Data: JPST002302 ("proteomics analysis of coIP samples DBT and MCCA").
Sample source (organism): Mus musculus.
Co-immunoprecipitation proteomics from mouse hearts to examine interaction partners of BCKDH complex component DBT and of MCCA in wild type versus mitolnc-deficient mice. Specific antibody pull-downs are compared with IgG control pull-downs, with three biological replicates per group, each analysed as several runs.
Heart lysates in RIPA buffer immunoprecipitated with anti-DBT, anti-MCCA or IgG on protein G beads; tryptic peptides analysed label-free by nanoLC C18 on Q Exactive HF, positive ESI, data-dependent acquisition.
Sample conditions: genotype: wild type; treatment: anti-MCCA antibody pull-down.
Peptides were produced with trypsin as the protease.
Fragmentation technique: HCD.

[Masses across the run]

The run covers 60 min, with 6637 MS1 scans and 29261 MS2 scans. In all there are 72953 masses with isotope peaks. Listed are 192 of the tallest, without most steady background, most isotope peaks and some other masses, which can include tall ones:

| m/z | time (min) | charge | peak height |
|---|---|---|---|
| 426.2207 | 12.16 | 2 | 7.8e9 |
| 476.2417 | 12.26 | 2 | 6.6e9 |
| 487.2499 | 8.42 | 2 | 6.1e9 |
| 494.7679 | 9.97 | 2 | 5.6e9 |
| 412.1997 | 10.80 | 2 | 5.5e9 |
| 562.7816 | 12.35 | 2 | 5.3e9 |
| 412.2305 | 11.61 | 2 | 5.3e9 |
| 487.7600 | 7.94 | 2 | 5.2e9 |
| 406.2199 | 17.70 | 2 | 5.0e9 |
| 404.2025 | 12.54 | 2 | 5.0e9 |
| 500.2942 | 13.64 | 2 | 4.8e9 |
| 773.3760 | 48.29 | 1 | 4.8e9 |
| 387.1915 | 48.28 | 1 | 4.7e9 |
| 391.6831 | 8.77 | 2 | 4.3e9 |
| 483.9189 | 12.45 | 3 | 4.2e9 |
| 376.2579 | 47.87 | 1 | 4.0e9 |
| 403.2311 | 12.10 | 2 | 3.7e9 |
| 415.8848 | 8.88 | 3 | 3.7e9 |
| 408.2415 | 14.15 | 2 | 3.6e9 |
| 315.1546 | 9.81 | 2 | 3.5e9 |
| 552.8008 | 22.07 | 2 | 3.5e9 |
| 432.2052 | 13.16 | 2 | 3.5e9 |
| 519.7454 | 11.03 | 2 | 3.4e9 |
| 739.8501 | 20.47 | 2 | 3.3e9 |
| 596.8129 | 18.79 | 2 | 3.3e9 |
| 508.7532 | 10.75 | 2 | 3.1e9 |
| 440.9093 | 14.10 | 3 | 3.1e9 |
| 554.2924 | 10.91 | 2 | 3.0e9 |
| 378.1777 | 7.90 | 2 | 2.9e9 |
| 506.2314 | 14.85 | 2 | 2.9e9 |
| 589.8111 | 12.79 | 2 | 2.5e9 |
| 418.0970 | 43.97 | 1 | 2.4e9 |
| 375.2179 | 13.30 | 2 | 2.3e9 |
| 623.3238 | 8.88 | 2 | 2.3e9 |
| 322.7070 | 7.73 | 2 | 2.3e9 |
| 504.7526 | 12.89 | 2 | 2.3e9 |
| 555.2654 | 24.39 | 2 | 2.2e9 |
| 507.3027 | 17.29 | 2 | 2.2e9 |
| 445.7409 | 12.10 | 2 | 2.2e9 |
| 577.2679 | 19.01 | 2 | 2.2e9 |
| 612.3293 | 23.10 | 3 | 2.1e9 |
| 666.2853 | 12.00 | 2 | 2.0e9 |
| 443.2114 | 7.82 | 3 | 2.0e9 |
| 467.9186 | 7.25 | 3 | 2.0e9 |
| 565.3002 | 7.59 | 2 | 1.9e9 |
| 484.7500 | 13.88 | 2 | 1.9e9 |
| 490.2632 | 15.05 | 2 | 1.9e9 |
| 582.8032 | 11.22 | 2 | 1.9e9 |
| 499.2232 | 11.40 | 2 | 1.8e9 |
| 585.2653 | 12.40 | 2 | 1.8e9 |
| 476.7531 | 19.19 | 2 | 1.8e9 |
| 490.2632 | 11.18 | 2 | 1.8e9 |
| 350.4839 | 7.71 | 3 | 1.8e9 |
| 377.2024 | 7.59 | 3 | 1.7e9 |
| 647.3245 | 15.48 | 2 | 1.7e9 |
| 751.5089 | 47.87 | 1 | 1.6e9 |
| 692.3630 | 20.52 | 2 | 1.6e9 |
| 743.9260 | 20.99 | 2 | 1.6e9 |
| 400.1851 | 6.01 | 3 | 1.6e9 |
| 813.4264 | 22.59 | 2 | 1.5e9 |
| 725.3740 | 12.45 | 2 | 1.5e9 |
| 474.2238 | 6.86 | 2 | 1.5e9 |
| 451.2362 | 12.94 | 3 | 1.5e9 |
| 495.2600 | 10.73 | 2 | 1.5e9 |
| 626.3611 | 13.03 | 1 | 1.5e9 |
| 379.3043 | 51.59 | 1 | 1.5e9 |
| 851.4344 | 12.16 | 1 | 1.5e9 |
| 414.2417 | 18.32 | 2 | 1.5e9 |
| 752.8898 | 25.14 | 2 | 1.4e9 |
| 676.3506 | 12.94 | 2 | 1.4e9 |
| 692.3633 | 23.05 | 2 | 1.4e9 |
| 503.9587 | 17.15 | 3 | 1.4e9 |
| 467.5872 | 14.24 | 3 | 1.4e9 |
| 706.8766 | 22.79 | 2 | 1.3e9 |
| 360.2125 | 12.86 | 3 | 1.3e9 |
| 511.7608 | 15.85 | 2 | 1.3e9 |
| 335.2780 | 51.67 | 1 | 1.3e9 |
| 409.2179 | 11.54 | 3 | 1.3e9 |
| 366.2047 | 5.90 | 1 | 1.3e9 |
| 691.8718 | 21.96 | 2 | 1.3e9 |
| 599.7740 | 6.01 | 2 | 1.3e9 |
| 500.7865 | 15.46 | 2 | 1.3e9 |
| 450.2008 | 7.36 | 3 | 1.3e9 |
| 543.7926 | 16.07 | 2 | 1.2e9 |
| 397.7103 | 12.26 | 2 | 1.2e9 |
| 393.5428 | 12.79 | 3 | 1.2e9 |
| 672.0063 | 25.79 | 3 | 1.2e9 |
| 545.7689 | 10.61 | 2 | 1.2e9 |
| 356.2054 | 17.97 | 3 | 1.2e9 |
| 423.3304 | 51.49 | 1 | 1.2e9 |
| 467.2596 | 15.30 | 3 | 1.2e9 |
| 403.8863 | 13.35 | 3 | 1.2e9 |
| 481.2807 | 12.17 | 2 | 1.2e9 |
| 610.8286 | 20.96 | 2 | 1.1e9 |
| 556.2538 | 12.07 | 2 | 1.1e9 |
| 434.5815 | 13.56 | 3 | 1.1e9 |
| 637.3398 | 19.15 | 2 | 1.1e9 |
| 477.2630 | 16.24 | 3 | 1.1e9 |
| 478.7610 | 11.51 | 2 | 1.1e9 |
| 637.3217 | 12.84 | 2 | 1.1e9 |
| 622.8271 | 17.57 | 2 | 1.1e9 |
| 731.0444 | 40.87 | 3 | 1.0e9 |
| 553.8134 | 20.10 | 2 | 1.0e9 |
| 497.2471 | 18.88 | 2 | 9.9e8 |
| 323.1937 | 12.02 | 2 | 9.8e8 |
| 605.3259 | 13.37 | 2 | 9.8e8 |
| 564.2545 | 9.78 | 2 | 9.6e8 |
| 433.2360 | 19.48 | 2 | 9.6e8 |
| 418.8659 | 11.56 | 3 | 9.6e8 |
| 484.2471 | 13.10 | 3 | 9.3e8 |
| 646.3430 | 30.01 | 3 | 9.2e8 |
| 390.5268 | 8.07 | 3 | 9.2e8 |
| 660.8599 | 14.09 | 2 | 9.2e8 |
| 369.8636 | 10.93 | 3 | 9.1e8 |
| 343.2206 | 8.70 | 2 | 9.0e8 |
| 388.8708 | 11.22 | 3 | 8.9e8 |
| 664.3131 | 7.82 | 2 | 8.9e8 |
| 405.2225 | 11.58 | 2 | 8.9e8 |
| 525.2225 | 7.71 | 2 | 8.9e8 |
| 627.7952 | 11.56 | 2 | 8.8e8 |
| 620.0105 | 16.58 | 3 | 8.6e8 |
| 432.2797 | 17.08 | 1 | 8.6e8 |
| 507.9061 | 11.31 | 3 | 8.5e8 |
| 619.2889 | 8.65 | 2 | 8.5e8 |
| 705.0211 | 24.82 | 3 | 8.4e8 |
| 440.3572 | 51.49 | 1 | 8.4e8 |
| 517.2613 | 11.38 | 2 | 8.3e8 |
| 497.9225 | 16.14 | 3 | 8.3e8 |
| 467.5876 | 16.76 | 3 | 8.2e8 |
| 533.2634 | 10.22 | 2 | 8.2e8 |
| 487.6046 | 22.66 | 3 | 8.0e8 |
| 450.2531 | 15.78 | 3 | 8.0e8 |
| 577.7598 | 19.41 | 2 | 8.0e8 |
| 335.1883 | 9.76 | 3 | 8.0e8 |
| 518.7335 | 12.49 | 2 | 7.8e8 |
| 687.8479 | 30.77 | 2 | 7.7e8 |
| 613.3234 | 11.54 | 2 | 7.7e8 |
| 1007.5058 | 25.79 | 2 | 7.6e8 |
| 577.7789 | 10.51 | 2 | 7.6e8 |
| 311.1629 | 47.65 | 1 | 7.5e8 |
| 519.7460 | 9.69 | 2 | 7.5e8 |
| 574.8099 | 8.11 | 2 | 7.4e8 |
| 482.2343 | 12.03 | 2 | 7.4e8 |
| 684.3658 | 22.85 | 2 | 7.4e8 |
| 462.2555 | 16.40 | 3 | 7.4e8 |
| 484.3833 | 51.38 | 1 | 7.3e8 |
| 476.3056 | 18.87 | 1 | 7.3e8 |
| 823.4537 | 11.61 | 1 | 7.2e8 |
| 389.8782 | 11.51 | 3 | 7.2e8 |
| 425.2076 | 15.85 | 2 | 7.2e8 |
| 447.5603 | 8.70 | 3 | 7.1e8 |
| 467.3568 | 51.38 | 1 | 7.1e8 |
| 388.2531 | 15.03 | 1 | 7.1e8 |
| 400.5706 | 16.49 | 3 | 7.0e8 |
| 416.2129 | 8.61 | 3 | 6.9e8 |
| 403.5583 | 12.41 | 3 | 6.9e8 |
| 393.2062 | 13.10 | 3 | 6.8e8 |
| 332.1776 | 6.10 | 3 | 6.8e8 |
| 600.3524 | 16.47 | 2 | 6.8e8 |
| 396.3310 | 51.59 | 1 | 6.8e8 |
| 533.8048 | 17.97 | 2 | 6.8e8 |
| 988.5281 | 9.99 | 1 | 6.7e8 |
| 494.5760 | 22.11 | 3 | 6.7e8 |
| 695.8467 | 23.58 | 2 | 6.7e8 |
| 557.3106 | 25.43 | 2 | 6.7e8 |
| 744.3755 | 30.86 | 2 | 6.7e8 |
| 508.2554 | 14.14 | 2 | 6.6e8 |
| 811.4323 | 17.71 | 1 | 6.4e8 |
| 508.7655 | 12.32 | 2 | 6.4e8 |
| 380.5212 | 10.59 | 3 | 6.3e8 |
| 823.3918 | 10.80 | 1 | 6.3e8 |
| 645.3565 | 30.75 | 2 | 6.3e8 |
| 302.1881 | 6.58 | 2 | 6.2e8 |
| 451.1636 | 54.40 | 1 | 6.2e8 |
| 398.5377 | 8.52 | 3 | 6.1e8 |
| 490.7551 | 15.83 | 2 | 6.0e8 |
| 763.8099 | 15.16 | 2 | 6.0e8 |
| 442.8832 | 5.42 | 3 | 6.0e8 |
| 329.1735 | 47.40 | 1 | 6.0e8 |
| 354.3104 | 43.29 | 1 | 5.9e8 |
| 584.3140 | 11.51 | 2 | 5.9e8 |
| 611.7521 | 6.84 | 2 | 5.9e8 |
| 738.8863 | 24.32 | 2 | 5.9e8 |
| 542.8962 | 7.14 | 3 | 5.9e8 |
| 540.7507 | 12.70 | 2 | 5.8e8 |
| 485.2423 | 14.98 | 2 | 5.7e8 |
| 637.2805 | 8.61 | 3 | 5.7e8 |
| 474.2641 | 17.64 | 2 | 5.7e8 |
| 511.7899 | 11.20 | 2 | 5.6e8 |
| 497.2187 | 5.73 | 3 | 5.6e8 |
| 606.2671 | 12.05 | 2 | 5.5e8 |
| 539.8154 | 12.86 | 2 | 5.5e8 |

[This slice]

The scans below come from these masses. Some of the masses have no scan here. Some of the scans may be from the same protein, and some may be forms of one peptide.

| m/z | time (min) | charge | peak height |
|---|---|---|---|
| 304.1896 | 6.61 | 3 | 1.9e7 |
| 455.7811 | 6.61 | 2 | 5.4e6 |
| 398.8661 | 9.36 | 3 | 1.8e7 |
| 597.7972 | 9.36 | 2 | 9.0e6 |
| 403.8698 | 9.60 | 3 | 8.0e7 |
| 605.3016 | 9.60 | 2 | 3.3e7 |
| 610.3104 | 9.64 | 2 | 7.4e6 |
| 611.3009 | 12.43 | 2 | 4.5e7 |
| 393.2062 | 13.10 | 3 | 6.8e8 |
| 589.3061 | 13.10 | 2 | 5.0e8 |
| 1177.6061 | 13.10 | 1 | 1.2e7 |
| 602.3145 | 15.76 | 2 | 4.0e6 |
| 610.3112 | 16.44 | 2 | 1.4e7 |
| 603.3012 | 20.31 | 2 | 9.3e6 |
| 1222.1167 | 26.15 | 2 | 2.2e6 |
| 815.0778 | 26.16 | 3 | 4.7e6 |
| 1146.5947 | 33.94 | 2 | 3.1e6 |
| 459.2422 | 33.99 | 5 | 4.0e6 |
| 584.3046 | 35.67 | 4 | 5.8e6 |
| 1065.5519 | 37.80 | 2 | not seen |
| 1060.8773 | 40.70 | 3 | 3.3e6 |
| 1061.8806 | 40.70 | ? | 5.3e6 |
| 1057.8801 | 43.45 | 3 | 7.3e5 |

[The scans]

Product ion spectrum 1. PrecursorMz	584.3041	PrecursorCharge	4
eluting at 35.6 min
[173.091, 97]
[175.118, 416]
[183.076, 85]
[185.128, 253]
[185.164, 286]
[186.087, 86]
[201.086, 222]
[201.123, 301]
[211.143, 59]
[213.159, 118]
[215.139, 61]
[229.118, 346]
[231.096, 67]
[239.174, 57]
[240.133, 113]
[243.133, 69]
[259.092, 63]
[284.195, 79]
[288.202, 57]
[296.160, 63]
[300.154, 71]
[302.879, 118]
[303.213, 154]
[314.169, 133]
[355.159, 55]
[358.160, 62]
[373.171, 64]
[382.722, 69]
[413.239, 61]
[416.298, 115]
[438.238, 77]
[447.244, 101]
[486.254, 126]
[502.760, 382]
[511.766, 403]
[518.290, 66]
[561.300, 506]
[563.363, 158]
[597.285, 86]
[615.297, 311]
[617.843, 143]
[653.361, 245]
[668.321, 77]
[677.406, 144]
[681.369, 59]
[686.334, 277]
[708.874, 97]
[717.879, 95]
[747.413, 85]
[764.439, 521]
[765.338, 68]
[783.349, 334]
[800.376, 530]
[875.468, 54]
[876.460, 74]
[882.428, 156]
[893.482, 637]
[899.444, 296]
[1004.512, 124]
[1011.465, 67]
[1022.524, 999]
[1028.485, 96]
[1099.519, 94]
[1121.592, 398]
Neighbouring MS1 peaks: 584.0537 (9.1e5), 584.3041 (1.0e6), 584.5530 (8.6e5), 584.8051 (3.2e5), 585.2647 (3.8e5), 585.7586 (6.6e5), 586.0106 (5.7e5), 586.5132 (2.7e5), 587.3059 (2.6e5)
Leading candidate: [+42.0106]-KSDLEANVEALVEESSFLRR, low
What each peak is: 175.118 [y1], 240.133 [b2-H2O], 284.195 [ALV internal], 296.160 [LEA-H2O internal], 300.154 [VEA internal], 314.169 [LEA internal], 355.159 [b3-H2O], 358.160 [DLE internal], 373.171 [b3], 413.239 [VEAL internal], 486.254 [b4], 597.285 [b5-H2O], 615.297 [b5], 668.321 [b6-H2O], 686.334 [b6], 783.349 [b7-NH3], 800.376 [b7], 876.460 [y7-H2O], 899.444 [b8], 1011.465 [b9-NH3], 1028.485 [b9], 1099.519 [b10]

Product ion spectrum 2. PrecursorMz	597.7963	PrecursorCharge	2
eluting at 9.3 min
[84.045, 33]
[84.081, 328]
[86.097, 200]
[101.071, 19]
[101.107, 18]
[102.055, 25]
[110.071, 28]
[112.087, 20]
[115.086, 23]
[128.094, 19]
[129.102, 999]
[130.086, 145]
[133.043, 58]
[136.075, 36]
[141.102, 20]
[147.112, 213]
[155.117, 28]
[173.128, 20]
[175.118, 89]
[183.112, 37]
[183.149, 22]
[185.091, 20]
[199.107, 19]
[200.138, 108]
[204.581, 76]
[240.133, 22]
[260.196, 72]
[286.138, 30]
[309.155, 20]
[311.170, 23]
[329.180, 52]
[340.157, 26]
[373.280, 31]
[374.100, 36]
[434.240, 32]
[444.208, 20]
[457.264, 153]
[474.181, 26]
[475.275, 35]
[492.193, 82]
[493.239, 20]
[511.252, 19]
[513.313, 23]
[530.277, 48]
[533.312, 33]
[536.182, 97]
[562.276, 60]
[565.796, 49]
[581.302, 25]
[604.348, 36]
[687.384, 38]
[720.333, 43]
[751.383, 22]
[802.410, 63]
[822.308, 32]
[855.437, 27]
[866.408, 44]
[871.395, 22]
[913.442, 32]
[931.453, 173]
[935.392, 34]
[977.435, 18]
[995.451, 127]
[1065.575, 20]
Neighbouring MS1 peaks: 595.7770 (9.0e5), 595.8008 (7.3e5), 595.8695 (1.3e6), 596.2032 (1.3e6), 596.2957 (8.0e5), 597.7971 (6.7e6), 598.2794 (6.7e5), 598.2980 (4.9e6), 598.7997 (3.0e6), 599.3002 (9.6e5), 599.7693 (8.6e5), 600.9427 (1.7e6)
Leading candidate: AKQ[+0.9840]DM[+15.9949]AC[+57.0215]LLK, high
What each peak is: 84.081 [immonium K-NH3], 86.097 [immonium L/I], 101.107 [immonium K], 129.102 [y1-H2O], 130.086 [y1-NH3], 133.043 [immonium C(cam)], 147.112 [y1], 183.112 [b2-NH3], 200.138 [b2], 260.196 [y2], 311.170 [b3-H2O], 329.180 [b3], 373.280 [y3], 444.208 [b4], 492.193 [M[+15.9949]AC[+57.0215]L internal], 530.277 [y9-CH4SO^2+], 533.312 [y4], 562.276 [y9^2+], 565.796 [p-CH4SO^2+], 604.348 [y5], 687.384 [y6-CH4SO], 751.383 [y6], 802.410 [y7-CH4SO], 822.308 [b7], 866.408 [y7], 871.395 [b8-CH4SO], 931.453 [y8-CH4SO], 935.392 [b8], 977.435 [y8-H2O], 995.451 [y8]

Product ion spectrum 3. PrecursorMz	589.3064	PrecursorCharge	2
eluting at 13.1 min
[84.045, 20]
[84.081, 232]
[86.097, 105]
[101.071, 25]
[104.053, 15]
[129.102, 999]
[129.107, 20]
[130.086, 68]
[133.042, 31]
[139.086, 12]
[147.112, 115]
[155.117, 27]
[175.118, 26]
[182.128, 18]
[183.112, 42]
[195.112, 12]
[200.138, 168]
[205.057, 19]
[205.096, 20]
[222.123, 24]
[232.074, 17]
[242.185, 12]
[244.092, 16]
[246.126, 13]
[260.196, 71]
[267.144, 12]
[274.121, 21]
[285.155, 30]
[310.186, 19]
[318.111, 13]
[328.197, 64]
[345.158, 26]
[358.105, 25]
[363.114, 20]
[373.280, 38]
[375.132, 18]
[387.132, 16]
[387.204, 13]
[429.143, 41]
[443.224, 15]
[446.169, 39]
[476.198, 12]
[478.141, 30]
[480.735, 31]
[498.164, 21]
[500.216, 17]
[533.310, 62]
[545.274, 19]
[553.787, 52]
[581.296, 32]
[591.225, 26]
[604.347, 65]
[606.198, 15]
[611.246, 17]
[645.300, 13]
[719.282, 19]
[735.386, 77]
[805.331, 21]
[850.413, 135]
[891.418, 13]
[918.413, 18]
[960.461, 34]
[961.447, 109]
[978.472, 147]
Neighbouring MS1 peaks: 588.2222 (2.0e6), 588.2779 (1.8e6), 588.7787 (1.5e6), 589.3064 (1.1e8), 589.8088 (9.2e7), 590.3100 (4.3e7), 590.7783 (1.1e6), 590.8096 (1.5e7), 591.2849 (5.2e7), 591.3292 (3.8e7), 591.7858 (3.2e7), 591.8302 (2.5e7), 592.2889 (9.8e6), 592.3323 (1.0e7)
Compared with scan 2, the neutral mass is about 16.98 Da lighter. Shared peaks include that scan's b2, y1, y2, y3, y4 and y5. Shifted by that mass, divided by the ion's charge: that scan's b7 to 805.331, b8 to 918.413, y8 to 978.472, y9^2+ to 553.787.
Leading candidate: AKQDMAC[+57.0215]LLK, high
What each peak is: 84.045 [immonium Q-NH3], 84.081 [immonium K-NH3], 86.097 [immonium L/I], 101.071 [immonium Q], 104.053 [immonium M], 129.102 [y1-H2O], 130.086 [y1-NH3], 133.042 [immonium C(cam)], 147.112 [y1], 182.128 [b2-H2O], 183.112 [b2-NH3], 200.138 [b2], 232.074 [AC[+57.0215] internal], 242.185 [y2-H2O], 244.092 [QD internal], 246.126 [C[+57.0215]L-CO internal], 260.196 [y2], 274.121 [C[+57.0215]L internal], 310.186 [b3-H2O], 318.111 [DMA internal], 328.197 [b3], 345.158 [AC[+57.0215]L internal], 363.114 [MAC[+57.0215] internal], 373.280 [y3], 375.132 [QDM internal], 387.204 [C[+57.0215]LL internal], 443.224 [b4], 446.169 [QDMA internal], 476.198 [MAC[+57.0215]L internal], 478.141 [DMAC[+57.0215] internal], 480.735 [y8-H2O^2+], 533.310 [y4], 545.274 [y9-NH3^2+], 553.787 [y9^2+], 604.347 [y5], 645.300 [b6], 735.386 [y6], 805.331 [b7], 850.413 [y7], 918.413 [b8], 960.461 [y8-H2O], 961.447 [y8-NH3], 978.472 [y8]

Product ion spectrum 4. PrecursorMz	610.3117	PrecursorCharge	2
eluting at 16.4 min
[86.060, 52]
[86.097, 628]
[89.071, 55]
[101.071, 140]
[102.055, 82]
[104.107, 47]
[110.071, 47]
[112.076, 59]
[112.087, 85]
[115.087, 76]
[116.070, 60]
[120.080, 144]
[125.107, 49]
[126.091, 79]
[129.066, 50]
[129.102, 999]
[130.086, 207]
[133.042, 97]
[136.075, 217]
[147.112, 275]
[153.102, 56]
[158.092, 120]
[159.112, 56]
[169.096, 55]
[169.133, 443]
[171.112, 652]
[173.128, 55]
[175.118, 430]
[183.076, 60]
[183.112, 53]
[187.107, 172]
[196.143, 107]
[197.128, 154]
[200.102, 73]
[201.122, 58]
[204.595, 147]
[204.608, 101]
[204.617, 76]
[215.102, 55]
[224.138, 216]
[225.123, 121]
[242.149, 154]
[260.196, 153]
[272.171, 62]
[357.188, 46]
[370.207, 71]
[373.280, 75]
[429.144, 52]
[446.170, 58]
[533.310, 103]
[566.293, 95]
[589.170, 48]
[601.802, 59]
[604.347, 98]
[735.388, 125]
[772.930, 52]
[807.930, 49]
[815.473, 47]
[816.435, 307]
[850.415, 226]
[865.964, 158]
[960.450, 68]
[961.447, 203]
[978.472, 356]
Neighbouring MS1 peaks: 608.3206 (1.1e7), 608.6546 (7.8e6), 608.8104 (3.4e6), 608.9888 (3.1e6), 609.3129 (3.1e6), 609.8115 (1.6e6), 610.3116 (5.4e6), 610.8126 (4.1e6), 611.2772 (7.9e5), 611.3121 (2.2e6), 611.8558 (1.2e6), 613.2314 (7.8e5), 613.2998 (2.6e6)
Against scan 3, this peptide measures about 42.01 Da heavier. The peaks in common include that scan's y1, y2, y3, y4, y5, y6, y7 and y8. Moved by the same mass: scan 3's b2 to 242.149, b3 to 370.207.
Leading candidate: [+42.0106]-AKQDMAC[+57.0215]LLK, low; else AK[+42.0106]QDMAC[+57.0215]LLK, very low
What each peak is under the best match: 86.060 [a1], 86.097 [immonium L/I], 101.071 [immonium Q], 129.102 [y1-H2O], 130.086 [y1-NH3], 133.042 [immonium C(cam)], 147.112 [y1], 224.138 [b2-H2O], 225.123 [b2-NH3], 242.149 [b2], 260.196 [y2], 370.207 [b3], 373.280 [y3], 446.170 [QDMA internal], 533.310 [y4], 601.802 [p-NH3^2+], 604.347 [y5], 735.388 [y6], 850.415 [y7], 961.447 [y8-NH3], 978.472 [y8]

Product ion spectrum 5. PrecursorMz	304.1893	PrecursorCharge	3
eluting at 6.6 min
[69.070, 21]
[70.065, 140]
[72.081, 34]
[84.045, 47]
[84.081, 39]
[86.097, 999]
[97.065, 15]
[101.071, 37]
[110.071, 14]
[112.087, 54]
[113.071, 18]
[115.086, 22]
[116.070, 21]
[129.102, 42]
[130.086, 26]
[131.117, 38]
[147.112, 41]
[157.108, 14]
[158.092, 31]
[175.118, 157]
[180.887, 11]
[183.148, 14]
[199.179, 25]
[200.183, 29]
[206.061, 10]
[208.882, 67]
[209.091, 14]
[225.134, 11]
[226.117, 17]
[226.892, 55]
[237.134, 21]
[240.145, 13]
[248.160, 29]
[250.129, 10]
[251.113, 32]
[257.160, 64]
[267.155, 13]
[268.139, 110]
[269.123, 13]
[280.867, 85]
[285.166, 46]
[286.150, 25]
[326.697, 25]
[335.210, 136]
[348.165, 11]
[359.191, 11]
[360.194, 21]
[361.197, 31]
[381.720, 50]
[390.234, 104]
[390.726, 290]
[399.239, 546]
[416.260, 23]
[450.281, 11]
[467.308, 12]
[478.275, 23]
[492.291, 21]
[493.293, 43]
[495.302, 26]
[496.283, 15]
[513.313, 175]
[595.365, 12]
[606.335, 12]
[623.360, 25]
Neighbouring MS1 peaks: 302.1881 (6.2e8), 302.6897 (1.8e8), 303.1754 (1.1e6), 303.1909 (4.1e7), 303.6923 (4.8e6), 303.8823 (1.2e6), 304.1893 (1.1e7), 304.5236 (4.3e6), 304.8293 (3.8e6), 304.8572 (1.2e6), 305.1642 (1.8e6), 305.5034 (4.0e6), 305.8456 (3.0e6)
Leading candidate: LQRPQLR, high
What each peak is: 70.065 [immonium P], 84.045 [immonium Q-NH3], 86.097 [immonium L/I], 101.071 [immonium Q], 112.087 [immonium R-NH3], 157.108 [y1-H2O], 158.092 [y1-NH3], 175.118 [y1], 226.117 [PQ internal], 257.160 [y4^2+], 285.166 [QR internal], 326.697 [y5-NH3^2+], 335.210 [y5^2+], 390.726 [y6-NH3^2+], 399.239 [y6^2+], 416.260 [y3], 467.308 [a4], 478.275 [b4-NH3], 495.302 [b4], 496.283 [y4-NH3], 513.313 [y4], 595.365 [a5], 606.335 [b5-NH3], 623.360 [b5]

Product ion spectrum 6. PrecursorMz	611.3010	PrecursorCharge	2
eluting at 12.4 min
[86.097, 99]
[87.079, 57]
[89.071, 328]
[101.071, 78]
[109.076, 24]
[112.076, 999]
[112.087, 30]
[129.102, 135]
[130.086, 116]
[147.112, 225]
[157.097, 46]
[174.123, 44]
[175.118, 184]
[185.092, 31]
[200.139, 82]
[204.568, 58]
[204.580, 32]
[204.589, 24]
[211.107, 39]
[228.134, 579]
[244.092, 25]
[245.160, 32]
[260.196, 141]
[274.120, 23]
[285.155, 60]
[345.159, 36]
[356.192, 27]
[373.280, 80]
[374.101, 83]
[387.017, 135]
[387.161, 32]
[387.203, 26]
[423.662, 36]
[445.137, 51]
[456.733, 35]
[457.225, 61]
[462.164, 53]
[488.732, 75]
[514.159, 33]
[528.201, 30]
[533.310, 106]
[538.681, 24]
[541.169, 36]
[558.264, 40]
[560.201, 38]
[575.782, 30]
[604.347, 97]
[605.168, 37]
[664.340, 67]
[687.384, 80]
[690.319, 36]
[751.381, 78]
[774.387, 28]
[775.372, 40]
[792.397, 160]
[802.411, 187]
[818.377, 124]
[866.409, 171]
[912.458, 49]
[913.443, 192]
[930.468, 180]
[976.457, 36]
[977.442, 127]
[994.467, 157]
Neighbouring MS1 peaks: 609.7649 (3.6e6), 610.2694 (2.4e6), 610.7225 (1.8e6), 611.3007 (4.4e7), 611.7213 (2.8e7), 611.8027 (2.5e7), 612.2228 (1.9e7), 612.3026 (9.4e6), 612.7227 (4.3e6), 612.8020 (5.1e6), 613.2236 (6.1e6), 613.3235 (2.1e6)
Relative to scan 2, this peptide measures about 27.01 Da heavier. Shared peaks include that scan's y1, y2, y3, y4, y5, y6 and y7. Moved by the same mass, divided by the ion's charge: scan 2's b3 to 356.192, y9^2+ to 575.782.
Leading candidate: AK[+27.9949]QDM[+15.9949]AC[+57.0215]LLK, fairly high
What each peak is: 86.097 [immonium L/I], 101.071 [immonium Q], 129.102 [y1-H2O], 130.086 [y1-NH3], 147.112 [y1], 200.139 [a2], 211.107 [b2-NH3], 228.134 [b2], 260.196 [y2], 345.159 [AC[+57.0215]L internal], 356.192 [b3], 373.280 [y3], 387.203 [C[+57.0215]LL internal], 462.164 [QDM[+15.9949]A internal], 488.732 [y8-H2O^2+], 533.310 [y4], 575.782 [y9^2+], 604.347 [y5], 687.384 [y6-CH4SO], 751.381 [y6], 802.411 [y7-CH4SO], 866.409 [y7], 930.468 [y8-CH4SO], 976.457 [y8-H2O], 977.442 [y8-NH3], 994.467 [y8]

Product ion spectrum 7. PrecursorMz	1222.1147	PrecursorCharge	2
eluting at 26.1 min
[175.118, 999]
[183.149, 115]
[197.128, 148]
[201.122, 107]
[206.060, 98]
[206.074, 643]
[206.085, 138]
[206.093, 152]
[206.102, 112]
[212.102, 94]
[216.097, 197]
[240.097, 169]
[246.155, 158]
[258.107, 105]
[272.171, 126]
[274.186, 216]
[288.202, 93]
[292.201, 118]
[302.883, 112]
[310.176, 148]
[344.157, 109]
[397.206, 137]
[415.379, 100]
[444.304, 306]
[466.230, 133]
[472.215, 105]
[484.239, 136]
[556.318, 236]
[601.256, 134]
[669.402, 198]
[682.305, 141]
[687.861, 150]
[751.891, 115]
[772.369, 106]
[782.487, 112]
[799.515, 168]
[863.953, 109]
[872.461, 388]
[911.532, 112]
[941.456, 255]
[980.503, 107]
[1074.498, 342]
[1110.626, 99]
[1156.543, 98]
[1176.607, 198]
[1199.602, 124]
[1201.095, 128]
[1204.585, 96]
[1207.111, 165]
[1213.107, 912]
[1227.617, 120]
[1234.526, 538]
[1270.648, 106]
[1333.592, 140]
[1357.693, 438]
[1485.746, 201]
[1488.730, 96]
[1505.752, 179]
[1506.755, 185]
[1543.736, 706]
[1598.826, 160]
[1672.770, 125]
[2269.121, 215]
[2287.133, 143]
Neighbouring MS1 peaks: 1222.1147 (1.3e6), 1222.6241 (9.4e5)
Leading candidate: [-17.0265]-QVVSSSEQLQSC[+57.0215]QAEIIELRR, high
What each peak is: 175.118 [y1], 216.097 [QS internal], 240.097 [EQ-H2O internal], 258.107 [EQ internal], 310.176 [b3], 397.206 [b4], 444.304 [y3], 466.230 [b5-H2O], 484.239 [b5], 556.318 [y4-NH3], 669.402 [y5-NH3], 682.305 [b7-H2O], 687.861 [y11^2+], 751.891 [y12^2+], 782.487 [y6-NH3], 799.515 [y6], 863.953 [y14-NH3^2+], 872.461 [y14^2+], 911.532 [y7-NH3], 941.456 [b9], 980.503 [y16^2+], 1110.626 [y9-NH3], 1156.543 [b11], 1213.107 [p-H2O^2+], 1270.648 [y10-NH3], 1357.693 [y11-NH3], 1485.746 [y12-NH3], 1598.826 [y13-NH3], 2269.121 [b20]

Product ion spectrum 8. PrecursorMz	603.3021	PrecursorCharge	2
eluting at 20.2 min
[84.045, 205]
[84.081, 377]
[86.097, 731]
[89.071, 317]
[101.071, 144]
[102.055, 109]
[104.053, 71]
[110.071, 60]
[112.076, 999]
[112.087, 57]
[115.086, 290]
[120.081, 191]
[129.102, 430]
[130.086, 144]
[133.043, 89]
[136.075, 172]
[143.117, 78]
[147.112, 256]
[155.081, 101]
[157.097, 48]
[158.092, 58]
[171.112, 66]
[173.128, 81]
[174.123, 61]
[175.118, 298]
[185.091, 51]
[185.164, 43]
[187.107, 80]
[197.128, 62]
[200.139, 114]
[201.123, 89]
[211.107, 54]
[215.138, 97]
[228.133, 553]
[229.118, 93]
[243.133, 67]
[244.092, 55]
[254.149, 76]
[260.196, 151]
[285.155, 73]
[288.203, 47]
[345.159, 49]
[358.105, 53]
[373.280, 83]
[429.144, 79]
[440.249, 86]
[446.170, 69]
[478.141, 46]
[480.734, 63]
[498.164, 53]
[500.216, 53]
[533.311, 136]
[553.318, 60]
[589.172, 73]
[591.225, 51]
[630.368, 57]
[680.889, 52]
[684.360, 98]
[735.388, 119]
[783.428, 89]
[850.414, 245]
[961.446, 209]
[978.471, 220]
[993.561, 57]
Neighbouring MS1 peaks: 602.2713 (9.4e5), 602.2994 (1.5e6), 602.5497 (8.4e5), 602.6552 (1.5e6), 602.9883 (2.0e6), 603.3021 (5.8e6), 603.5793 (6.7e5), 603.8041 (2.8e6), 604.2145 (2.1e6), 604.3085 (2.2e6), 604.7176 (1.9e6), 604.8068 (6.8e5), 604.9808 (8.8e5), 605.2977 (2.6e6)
Compared with scan 6, the neutral mass is about 16.00 Da lighter. Recurring here: scan 6's b2, y1, y2, y3 and y4. Shifted by that mass: scan 6's y6 to 735.388, y7 to 850.414, y8 to 978.471.
Leading candidate: AK[+27.9949]QDMAC[+57.0215]LLK, medium; else [+27.9949]-AKQDMAC[+57.0215]LLK, very low
What each peak is under the best match: 84.045 [immonium Q-NH3], 84.081 [immonium K-NH3], 86.097 [immonium L/I], 101.071 [immonium Q], 104.053 [immonium M], 129.102 [y1-H2O], 130.086 [y1-NH3], 133.043 [immonium C(cam)], 147.112 [y1], 200.139 [a2], 211.107 [b2-NH3], 228.133 [b2], 260.196 [y2], 345.159 [AC[+57.0215]L internal], 373.280 [y3], 446.170 [QDMA internal], 478.141 [DMAC[+57.0215] internal], 480.734 [y8-H2O^2+], 533.311 [y4], 735.388 [y6], 850.414 [y7], 961.446 [y8-NH3], 978.471 [y8]

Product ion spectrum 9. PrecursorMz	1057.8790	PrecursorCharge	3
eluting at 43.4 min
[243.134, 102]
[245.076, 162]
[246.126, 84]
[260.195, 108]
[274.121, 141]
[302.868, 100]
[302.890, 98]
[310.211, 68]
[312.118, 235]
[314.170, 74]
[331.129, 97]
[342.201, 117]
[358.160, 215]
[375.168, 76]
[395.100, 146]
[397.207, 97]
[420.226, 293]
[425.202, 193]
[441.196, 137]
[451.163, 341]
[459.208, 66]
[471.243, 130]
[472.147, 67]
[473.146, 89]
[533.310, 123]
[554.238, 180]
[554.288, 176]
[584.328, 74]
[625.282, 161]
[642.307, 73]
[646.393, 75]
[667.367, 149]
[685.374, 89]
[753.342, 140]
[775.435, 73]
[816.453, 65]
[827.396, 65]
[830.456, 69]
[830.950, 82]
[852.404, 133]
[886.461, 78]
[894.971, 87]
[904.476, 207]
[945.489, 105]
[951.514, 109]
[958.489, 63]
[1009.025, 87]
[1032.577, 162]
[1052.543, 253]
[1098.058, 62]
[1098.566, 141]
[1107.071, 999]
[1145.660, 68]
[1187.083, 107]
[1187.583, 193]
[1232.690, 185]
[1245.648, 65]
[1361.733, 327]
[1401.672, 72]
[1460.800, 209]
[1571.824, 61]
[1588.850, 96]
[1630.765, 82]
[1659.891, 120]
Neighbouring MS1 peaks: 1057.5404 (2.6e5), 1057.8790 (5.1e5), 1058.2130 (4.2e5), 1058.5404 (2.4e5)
Leading candidate: none found

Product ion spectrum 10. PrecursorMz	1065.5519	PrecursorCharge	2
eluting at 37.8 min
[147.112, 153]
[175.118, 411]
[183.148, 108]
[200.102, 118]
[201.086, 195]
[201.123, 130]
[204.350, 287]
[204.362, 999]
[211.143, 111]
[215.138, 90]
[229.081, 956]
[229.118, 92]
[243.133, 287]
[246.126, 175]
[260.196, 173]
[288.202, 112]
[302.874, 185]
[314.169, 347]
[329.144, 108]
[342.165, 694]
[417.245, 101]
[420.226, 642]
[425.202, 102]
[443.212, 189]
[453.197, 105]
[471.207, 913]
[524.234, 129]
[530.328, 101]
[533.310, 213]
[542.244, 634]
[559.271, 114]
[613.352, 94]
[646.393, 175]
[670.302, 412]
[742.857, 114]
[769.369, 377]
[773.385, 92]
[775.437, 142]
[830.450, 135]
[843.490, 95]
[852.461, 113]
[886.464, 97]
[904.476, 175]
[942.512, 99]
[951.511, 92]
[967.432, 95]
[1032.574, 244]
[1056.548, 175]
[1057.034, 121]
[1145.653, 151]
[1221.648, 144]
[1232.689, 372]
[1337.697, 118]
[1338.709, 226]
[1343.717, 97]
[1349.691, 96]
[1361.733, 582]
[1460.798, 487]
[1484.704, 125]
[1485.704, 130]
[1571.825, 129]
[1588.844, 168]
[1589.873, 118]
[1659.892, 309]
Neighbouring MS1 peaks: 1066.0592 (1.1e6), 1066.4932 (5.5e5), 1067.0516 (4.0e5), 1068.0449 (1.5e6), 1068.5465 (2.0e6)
Leading candidate: [+42.0106]-ADLEAQVESLKEELLC[+57.0215]LK, fairly high
What each peak is: 147.112 [y1], 200.102 [AQ internal], 201.086 [a2], 201.123 [SL internal], 215.138 [LE-CO internal], 229.081 [b2], 229.118 [DL internal], 243.133 [LE internal], 260.196 [y2], 314.169 [a3], 329.144 [EAQ internal], 342.165 [b3], 420.226 [y3], 443.212 [a4], 453.197 [b4-H2O], 471.207 [b4], 524.234 [b5-H2O], 533.310 [y4], 542.244 [b5], 646.393 [y5], 670.302 [b6], 742.857 [b13^2+], 769.369 [b7], 775.437 [y6], 830.450 [y14^2+], 886.464 [y7-H2O], 904.476 [y7], 942.512 [y16-H2O^2+], 951.511 [y16^2+], 967.432 [b9-H2O], 1032.574 [y8], 1056.548 [p-H2O^2+], 1057.034 [p-NH3^2+], 1145.653 [y9], 1232.689 [y10], 1343.717 [y11-H2O], 1361.733 [y11], 1460.798 [y12], 1484.704 [b13], 1485.704 [b13 isotope], 1571.825 [y13-NH3], 1588.844 [y13], 1659.892 [y14]

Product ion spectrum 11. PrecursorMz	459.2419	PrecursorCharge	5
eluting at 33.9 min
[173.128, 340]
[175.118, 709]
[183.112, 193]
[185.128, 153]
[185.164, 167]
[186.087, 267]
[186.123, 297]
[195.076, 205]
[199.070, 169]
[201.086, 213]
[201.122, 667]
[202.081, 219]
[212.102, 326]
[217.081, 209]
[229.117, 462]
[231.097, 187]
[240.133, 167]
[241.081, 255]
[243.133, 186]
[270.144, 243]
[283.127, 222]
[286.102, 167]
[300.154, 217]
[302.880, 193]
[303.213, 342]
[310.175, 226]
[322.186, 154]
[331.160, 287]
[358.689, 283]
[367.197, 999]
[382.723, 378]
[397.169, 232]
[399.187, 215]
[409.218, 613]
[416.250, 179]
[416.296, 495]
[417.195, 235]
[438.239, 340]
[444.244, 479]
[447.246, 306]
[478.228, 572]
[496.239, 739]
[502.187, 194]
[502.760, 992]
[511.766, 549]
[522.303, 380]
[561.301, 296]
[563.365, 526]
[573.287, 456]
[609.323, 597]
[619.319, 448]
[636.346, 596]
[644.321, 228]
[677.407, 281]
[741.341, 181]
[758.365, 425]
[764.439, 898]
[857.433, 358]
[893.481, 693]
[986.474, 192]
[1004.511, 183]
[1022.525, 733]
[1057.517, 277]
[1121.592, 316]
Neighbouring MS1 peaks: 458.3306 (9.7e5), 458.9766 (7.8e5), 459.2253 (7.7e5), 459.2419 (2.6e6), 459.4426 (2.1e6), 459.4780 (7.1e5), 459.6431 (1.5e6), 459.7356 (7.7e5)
Leading candidate: KSDLEANVEALVEESNFLKR with an M+1 precursor, fairly high
What each peak is: 175.118 [y1], 185.128 [AL internal], 186.087 [AN internal], 199.070 [ES-H2O internal], 201.086 [EA internal], 201.122 [DL-CO internal], 202.081 [SN internal], 217.081 [ES internal], 229.117 [DL internal], 243.133 [LE internal], 300.154 [VEA internal], 303.213 [y2], 331.160 [b3], 382.723 [y6^2+], 416.250 [a4], 416.296 [y3], 438.239 [y7-H2O^2+], 444.244 [b4], 447.246 [y7^2+], 502.760 [y8-H2O^2+], 511.766 [y8^2+], 561.301 [y9^2+], 563.365 [y4], 573.287 [b5], 609.323 [y10-NH3^2+], 644.321 [b6], 677.407 [y5], 741.341 [b7-NH3], 758.365 [b7], 764.439 [y6], 857.433 [b8], 893.481 [y7], 986.474 [b9], 1004.511 [y8-H2O], 1022.525 [y8], 1057.517 [b10], 1121.592 [y9]

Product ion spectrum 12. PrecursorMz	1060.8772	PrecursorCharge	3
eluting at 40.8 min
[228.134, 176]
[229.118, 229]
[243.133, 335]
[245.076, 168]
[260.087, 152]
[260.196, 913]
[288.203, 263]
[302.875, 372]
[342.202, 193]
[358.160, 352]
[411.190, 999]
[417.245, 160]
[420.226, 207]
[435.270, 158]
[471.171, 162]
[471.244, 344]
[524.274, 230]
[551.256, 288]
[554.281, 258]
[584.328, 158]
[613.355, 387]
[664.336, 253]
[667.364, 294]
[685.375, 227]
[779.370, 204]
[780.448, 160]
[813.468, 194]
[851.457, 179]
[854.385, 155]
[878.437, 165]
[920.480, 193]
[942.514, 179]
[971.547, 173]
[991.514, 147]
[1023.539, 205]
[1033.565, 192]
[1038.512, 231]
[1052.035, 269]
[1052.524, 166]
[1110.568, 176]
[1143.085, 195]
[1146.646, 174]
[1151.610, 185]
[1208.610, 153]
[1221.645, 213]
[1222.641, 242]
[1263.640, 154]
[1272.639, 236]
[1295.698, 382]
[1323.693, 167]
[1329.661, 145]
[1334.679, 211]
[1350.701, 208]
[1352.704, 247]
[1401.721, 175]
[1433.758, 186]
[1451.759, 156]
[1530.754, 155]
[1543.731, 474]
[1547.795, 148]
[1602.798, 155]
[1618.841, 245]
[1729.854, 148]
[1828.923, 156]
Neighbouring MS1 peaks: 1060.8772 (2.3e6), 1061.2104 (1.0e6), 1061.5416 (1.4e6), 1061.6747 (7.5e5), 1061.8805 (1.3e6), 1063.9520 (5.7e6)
Leading candidate: ILDELTLC[+57.0215]KSDLEAQVESLKEELLC[+47.9847]LK, low; else ILDELTLC[+57.0215]KSDLEAQVESLKEELIC[+47.9847]LK, low
What each peak is under the best match: 260.196 [y2], 342.202 [b3], 358.160 [LDE internal], 411.190 [y3], 471.244 [b4], 524.274 [y4], 584.328 [b5], 667.364 [b6-H2O], 685.375 [b6], 780.448 [b7-H2O], 1023.539 [y8], 1263.640 [b22-H2O^2+], 1272.639 [b22^2+], 1334.679 [y11-H2O], 1352.704 [y11], 1401.721 [b12], 1433.758 [y12-H2O], 1451.759 [y12], 1729.854 [b15], 1828.923 [b16]

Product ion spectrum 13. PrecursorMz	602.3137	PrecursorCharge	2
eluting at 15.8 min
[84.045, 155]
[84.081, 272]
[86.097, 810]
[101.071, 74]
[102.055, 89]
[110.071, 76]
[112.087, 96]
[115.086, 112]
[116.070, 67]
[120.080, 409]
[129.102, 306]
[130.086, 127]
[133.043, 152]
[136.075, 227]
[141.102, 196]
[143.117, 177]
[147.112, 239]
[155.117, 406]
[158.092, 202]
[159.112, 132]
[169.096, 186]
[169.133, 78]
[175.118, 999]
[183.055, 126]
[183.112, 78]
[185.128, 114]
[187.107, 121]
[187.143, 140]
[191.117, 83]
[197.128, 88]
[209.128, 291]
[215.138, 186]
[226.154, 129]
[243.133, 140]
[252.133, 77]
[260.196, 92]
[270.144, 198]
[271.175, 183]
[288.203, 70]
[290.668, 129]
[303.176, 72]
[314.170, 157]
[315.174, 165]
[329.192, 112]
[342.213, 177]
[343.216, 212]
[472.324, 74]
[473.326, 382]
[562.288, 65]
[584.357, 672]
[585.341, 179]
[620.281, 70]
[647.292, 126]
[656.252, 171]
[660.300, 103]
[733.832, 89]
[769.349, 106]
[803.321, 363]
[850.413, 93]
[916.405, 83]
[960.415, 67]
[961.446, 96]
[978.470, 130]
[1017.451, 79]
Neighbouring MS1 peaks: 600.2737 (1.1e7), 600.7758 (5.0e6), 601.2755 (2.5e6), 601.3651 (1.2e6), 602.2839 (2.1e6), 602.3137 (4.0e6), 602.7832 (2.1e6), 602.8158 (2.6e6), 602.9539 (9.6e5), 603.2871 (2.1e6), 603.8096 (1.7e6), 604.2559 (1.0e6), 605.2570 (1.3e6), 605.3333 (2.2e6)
Leading candidate: [+26.0157]-AKQDMAC[+57.0215]LLK, very low
What each peak is: 84.045 [immonium Q-NH3], 84.081 [immonium K-NH3], 86.097 [immonium L/I], 101.071 [immonium Q], 129.102 [y1-H2O], 130.086 [y1-NH3], 133.043 [immonium C(cam)], 147.112 [y1], 209.128 [b2-NH3], 226.154 [b2], 260.196 [y2], 850.413 [y7], 961.446 [y8-NH3], 978.470 [y8]

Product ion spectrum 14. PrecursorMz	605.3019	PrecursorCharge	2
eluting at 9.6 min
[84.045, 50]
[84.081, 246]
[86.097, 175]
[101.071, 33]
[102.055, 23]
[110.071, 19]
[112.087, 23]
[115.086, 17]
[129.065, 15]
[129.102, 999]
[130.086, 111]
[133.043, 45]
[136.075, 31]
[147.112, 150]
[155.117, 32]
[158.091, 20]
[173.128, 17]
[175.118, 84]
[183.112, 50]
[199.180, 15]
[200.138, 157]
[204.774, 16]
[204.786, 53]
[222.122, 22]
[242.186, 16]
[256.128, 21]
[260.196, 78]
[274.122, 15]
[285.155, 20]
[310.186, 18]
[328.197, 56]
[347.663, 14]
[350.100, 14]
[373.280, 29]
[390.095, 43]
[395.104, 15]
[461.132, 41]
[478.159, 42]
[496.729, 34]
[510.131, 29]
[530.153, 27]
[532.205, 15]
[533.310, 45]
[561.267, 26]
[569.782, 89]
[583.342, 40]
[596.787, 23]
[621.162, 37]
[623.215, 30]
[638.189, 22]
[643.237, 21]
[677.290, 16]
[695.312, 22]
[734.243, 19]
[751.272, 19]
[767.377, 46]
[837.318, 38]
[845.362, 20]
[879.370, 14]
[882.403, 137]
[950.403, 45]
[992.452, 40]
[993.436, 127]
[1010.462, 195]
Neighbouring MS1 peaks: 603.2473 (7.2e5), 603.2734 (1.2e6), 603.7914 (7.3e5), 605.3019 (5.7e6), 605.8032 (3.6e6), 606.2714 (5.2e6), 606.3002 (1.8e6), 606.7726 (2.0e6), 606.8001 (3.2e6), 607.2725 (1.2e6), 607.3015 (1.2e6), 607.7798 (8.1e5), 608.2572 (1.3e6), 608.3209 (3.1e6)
Compared with scan 3, the neutral mass is about 31.99 Da heavier. The peaks in common include scan 3's b2, b3, y1, y2, y3 and y4. Shifted by that mass: that scan's b6 to 677.290, b7 to 837.318, b8 to 950.403, y6 to 767.377, y7 to 882.403.
Leading candidate: AKQDM[+31.9898]AC[+57.0215]LLK, fairly high
What each peak is: 84.045 [immonium Q-NH3], 84.081 [immonium K-NH3], 86.097 [immonium L/I], 101.071 [immonium Q], 129.102 [y1-H2O], 130.086 [y1-NH3], 133.043 [immonium C(cam)], 147.112 [y1], 183.112 [b2-NH3], 200.138 [b2], 242.186 [y2-H2O], 260.196 [y2], 274.122 [C[+57.0215]L internal], 310.186 [b3-H2O], 328.197 [b3], 350.100 [DM[+31.9898]A internal], 373.280 [y3], 395.104 [M[+31.9898]AC[+57.0215] internal], 478.159 [QDM[+31.9898]A internal], 496.729 [y8-H2O^2+], 510.131 [DM[+31.9898]AC[+57.0215] internal], 533.310 [y4], 561.267 [y9-NH3^2+], 569.782 [y9^2+], 596.787 [p-NH3^2+], 677.290 [b6], 767.377 [y6], 837.318 [b7], 882.403 [y7], 950.403 [b8], 992.452 [y8-H2O], 993.436 [y8-NH3], 1010.462 [y8]

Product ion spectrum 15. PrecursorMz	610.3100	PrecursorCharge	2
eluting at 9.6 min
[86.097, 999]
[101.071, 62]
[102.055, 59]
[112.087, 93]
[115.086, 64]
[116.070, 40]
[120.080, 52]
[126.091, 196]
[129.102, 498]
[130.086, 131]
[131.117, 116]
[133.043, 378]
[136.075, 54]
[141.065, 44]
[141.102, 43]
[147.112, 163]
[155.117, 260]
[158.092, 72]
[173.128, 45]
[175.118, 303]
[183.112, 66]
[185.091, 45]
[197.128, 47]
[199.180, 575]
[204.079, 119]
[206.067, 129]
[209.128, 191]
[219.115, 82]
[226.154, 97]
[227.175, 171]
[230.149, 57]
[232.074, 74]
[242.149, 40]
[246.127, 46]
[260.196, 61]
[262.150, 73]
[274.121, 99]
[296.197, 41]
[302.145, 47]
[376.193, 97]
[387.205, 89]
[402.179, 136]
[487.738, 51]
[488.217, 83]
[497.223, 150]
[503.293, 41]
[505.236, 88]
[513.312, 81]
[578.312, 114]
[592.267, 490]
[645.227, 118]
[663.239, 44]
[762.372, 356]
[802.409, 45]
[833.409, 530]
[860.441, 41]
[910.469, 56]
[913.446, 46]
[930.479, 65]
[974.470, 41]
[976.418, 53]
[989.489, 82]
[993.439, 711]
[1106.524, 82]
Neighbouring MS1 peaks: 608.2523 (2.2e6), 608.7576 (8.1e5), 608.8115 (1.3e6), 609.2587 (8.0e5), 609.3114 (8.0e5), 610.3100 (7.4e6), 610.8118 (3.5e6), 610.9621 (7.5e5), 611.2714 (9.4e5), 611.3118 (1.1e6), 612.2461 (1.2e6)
Leading candidate: [+26.0157]-AKQDM[+15.9949]AC[+57.0215]LLK, very low
What each peak is: 86.097 [immonium L/I], 101.071 [immonium Q], 129.102 [y1-H2O], 130.086 [y1-NH3], 133.043 [immonium C(cam)], 147.112 [y1], 209.128 [b2-NH3], 226.154 [b2], 260.196 [y2], 376.193 [y6^2+], 578.312 [p-CH4SO^2+], 802.409 [y7-CH4SO]

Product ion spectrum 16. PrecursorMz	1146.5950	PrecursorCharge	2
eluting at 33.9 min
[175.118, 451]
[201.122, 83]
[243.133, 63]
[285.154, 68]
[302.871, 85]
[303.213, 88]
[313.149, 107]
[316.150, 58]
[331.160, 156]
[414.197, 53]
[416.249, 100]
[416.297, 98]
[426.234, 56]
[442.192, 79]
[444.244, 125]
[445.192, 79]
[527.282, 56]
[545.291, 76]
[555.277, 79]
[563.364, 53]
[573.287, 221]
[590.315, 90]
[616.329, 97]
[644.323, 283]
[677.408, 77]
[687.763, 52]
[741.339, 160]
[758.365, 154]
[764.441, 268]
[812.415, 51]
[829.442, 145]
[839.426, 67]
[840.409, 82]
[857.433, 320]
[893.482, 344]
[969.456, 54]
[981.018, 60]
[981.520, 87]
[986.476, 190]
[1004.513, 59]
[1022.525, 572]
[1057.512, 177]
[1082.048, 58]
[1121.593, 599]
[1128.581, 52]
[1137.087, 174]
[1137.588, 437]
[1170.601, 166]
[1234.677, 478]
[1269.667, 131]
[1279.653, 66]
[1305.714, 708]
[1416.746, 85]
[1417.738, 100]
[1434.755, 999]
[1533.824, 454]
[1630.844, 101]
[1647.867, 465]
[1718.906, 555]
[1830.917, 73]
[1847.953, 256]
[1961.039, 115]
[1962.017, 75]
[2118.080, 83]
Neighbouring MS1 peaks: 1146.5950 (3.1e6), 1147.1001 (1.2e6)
Leading candidate: KSDLEANVEALVEESNFLKR with an M+1 precursor, fairly high
What each peak is: 175.118 [y1], 243.133 [LE internal], 285.154 [ANV internal], 303.213 [y2], 313.149 [b3-H2O], 316.150 [SDL internal], 331.160 [b3], 414.197 [EANV internal], 416.249 [a4], 416.297 [y3], 426.234 [b4-H2O], 444.244 [b4], 445.192 [SDLE internal], 545.291 [a5], 555.277 [b5-H2O], 563.364 [y4], 573.287 [b5], 616.329 [a6], 644.323 [b6], 677.408 [y5], 741.339 [b7-NH3], 758.365 [b7], 764.441 [y6], 829.442 [a8], 839.426 [b8-H2O], 840.409 [b8-NH3], 857.433 [b8], 893.482 [y7], 969.456 [b9-NH3], 981.018 [y17^2+], 981.520 [y17^2+ isotope], 986.476 [b9], 1004.513 [y8-H2O], 1022.525 [y8], 1057.512 [b10], 1082.048 [y19^2+], 1121.593 [y9], 1137.087 [p-H2O^2+], 1137.588 [p-NH3^2+], 1170.601 [b11], 1234.677 [y10], 1269.667 [b12], 1305.714 [y11], 1416.746 [y12-H2O], 1417.738 [y12-NH3], 1434.755 [y12], 1533.824 [y13], 1630.844 [y14-NH3], 1647.867 [y14], 1718.906 [y15], 1830.917 [y16-NH3], 1847.953 [y16], 1961.039 [y17]

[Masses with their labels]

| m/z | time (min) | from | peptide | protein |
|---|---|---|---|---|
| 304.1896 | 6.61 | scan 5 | LQRPQLR | Opa1 |
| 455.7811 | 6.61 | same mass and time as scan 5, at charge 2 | LQRPQLR | Opa1 |
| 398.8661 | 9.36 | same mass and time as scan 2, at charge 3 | AKQ[+0.9840]DM[+15.9949]AC[+57.0215]LLK | - |
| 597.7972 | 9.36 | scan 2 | AKQ[+0.9840]DM[+15.9949]AC[+57.0215]LLK | - |
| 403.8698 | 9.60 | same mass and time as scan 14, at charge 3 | AKQDM[+31.9898]AC[+57.0215]LLK | - |
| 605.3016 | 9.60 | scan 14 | AKQDM[+31.9898]AC[+57.0215]LLK | - |
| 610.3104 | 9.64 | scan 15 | [+26.0157]-AKQDM[+15.9949]AC[+57.0215]LLK (only a guess) | - |
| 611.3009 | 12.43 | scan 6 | AK[+27.9949]QDM[+15.9949]AC[+57.0215]LLK | - |
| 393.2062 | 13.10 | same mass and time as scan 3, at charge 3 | AKQDMAC[+57.0215]LLK | - |
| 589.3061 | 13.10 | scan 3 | AKQDMAC[+57.0215]LLK | - |
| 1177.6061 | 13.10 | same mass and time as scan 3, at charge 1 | AKQDMAC[+57.0215]LLK | - |
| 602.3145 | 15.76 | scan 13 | [+26.0157]-AKQDMAC[+57.0215]LLK (only a guess) | - |
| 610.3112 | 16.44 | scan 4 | [+42.0106]-AKQDMAC[+57.0215]LLK (site uncertain) | - |
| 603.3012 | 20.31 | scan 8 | AK[+27.9949]QDMAC[+57.0215]LLK (site uncertain) | - |
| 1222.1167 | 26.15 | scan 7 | [-17.0265]-QVVSSSEQLQSC[+57.0215]QAEIIELRR | - |
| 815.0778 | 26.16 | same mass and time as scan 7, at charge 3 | [-17.0265]-QVVSSSEQLQSC[+57.0215]QAEIIELRR | - |
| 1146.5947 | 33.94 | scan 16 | KSDLEANVEALVEESNFLKR with an M+1 precursor | - |
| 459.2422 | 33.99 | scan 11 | KSDLEANVEALVEESNFLKR with an M+1 precursor | - |
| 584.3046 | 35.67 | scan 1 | [+42.0106]-KSDLEANVEALVEESSFLRR (only a guess) | - |
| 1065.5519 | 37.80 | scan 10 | [+42.0106]-ADLEAQVESLKEELLC[+57.0215]LK | - |
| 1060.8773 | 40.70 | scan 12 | ILDELTLC[+57.0215]KSDLEAQVESLKEELLC[+47.9847]LK (I or L uncertain) | - |
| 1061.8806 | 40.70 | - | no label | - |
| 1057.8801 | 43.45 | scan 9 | no label | - |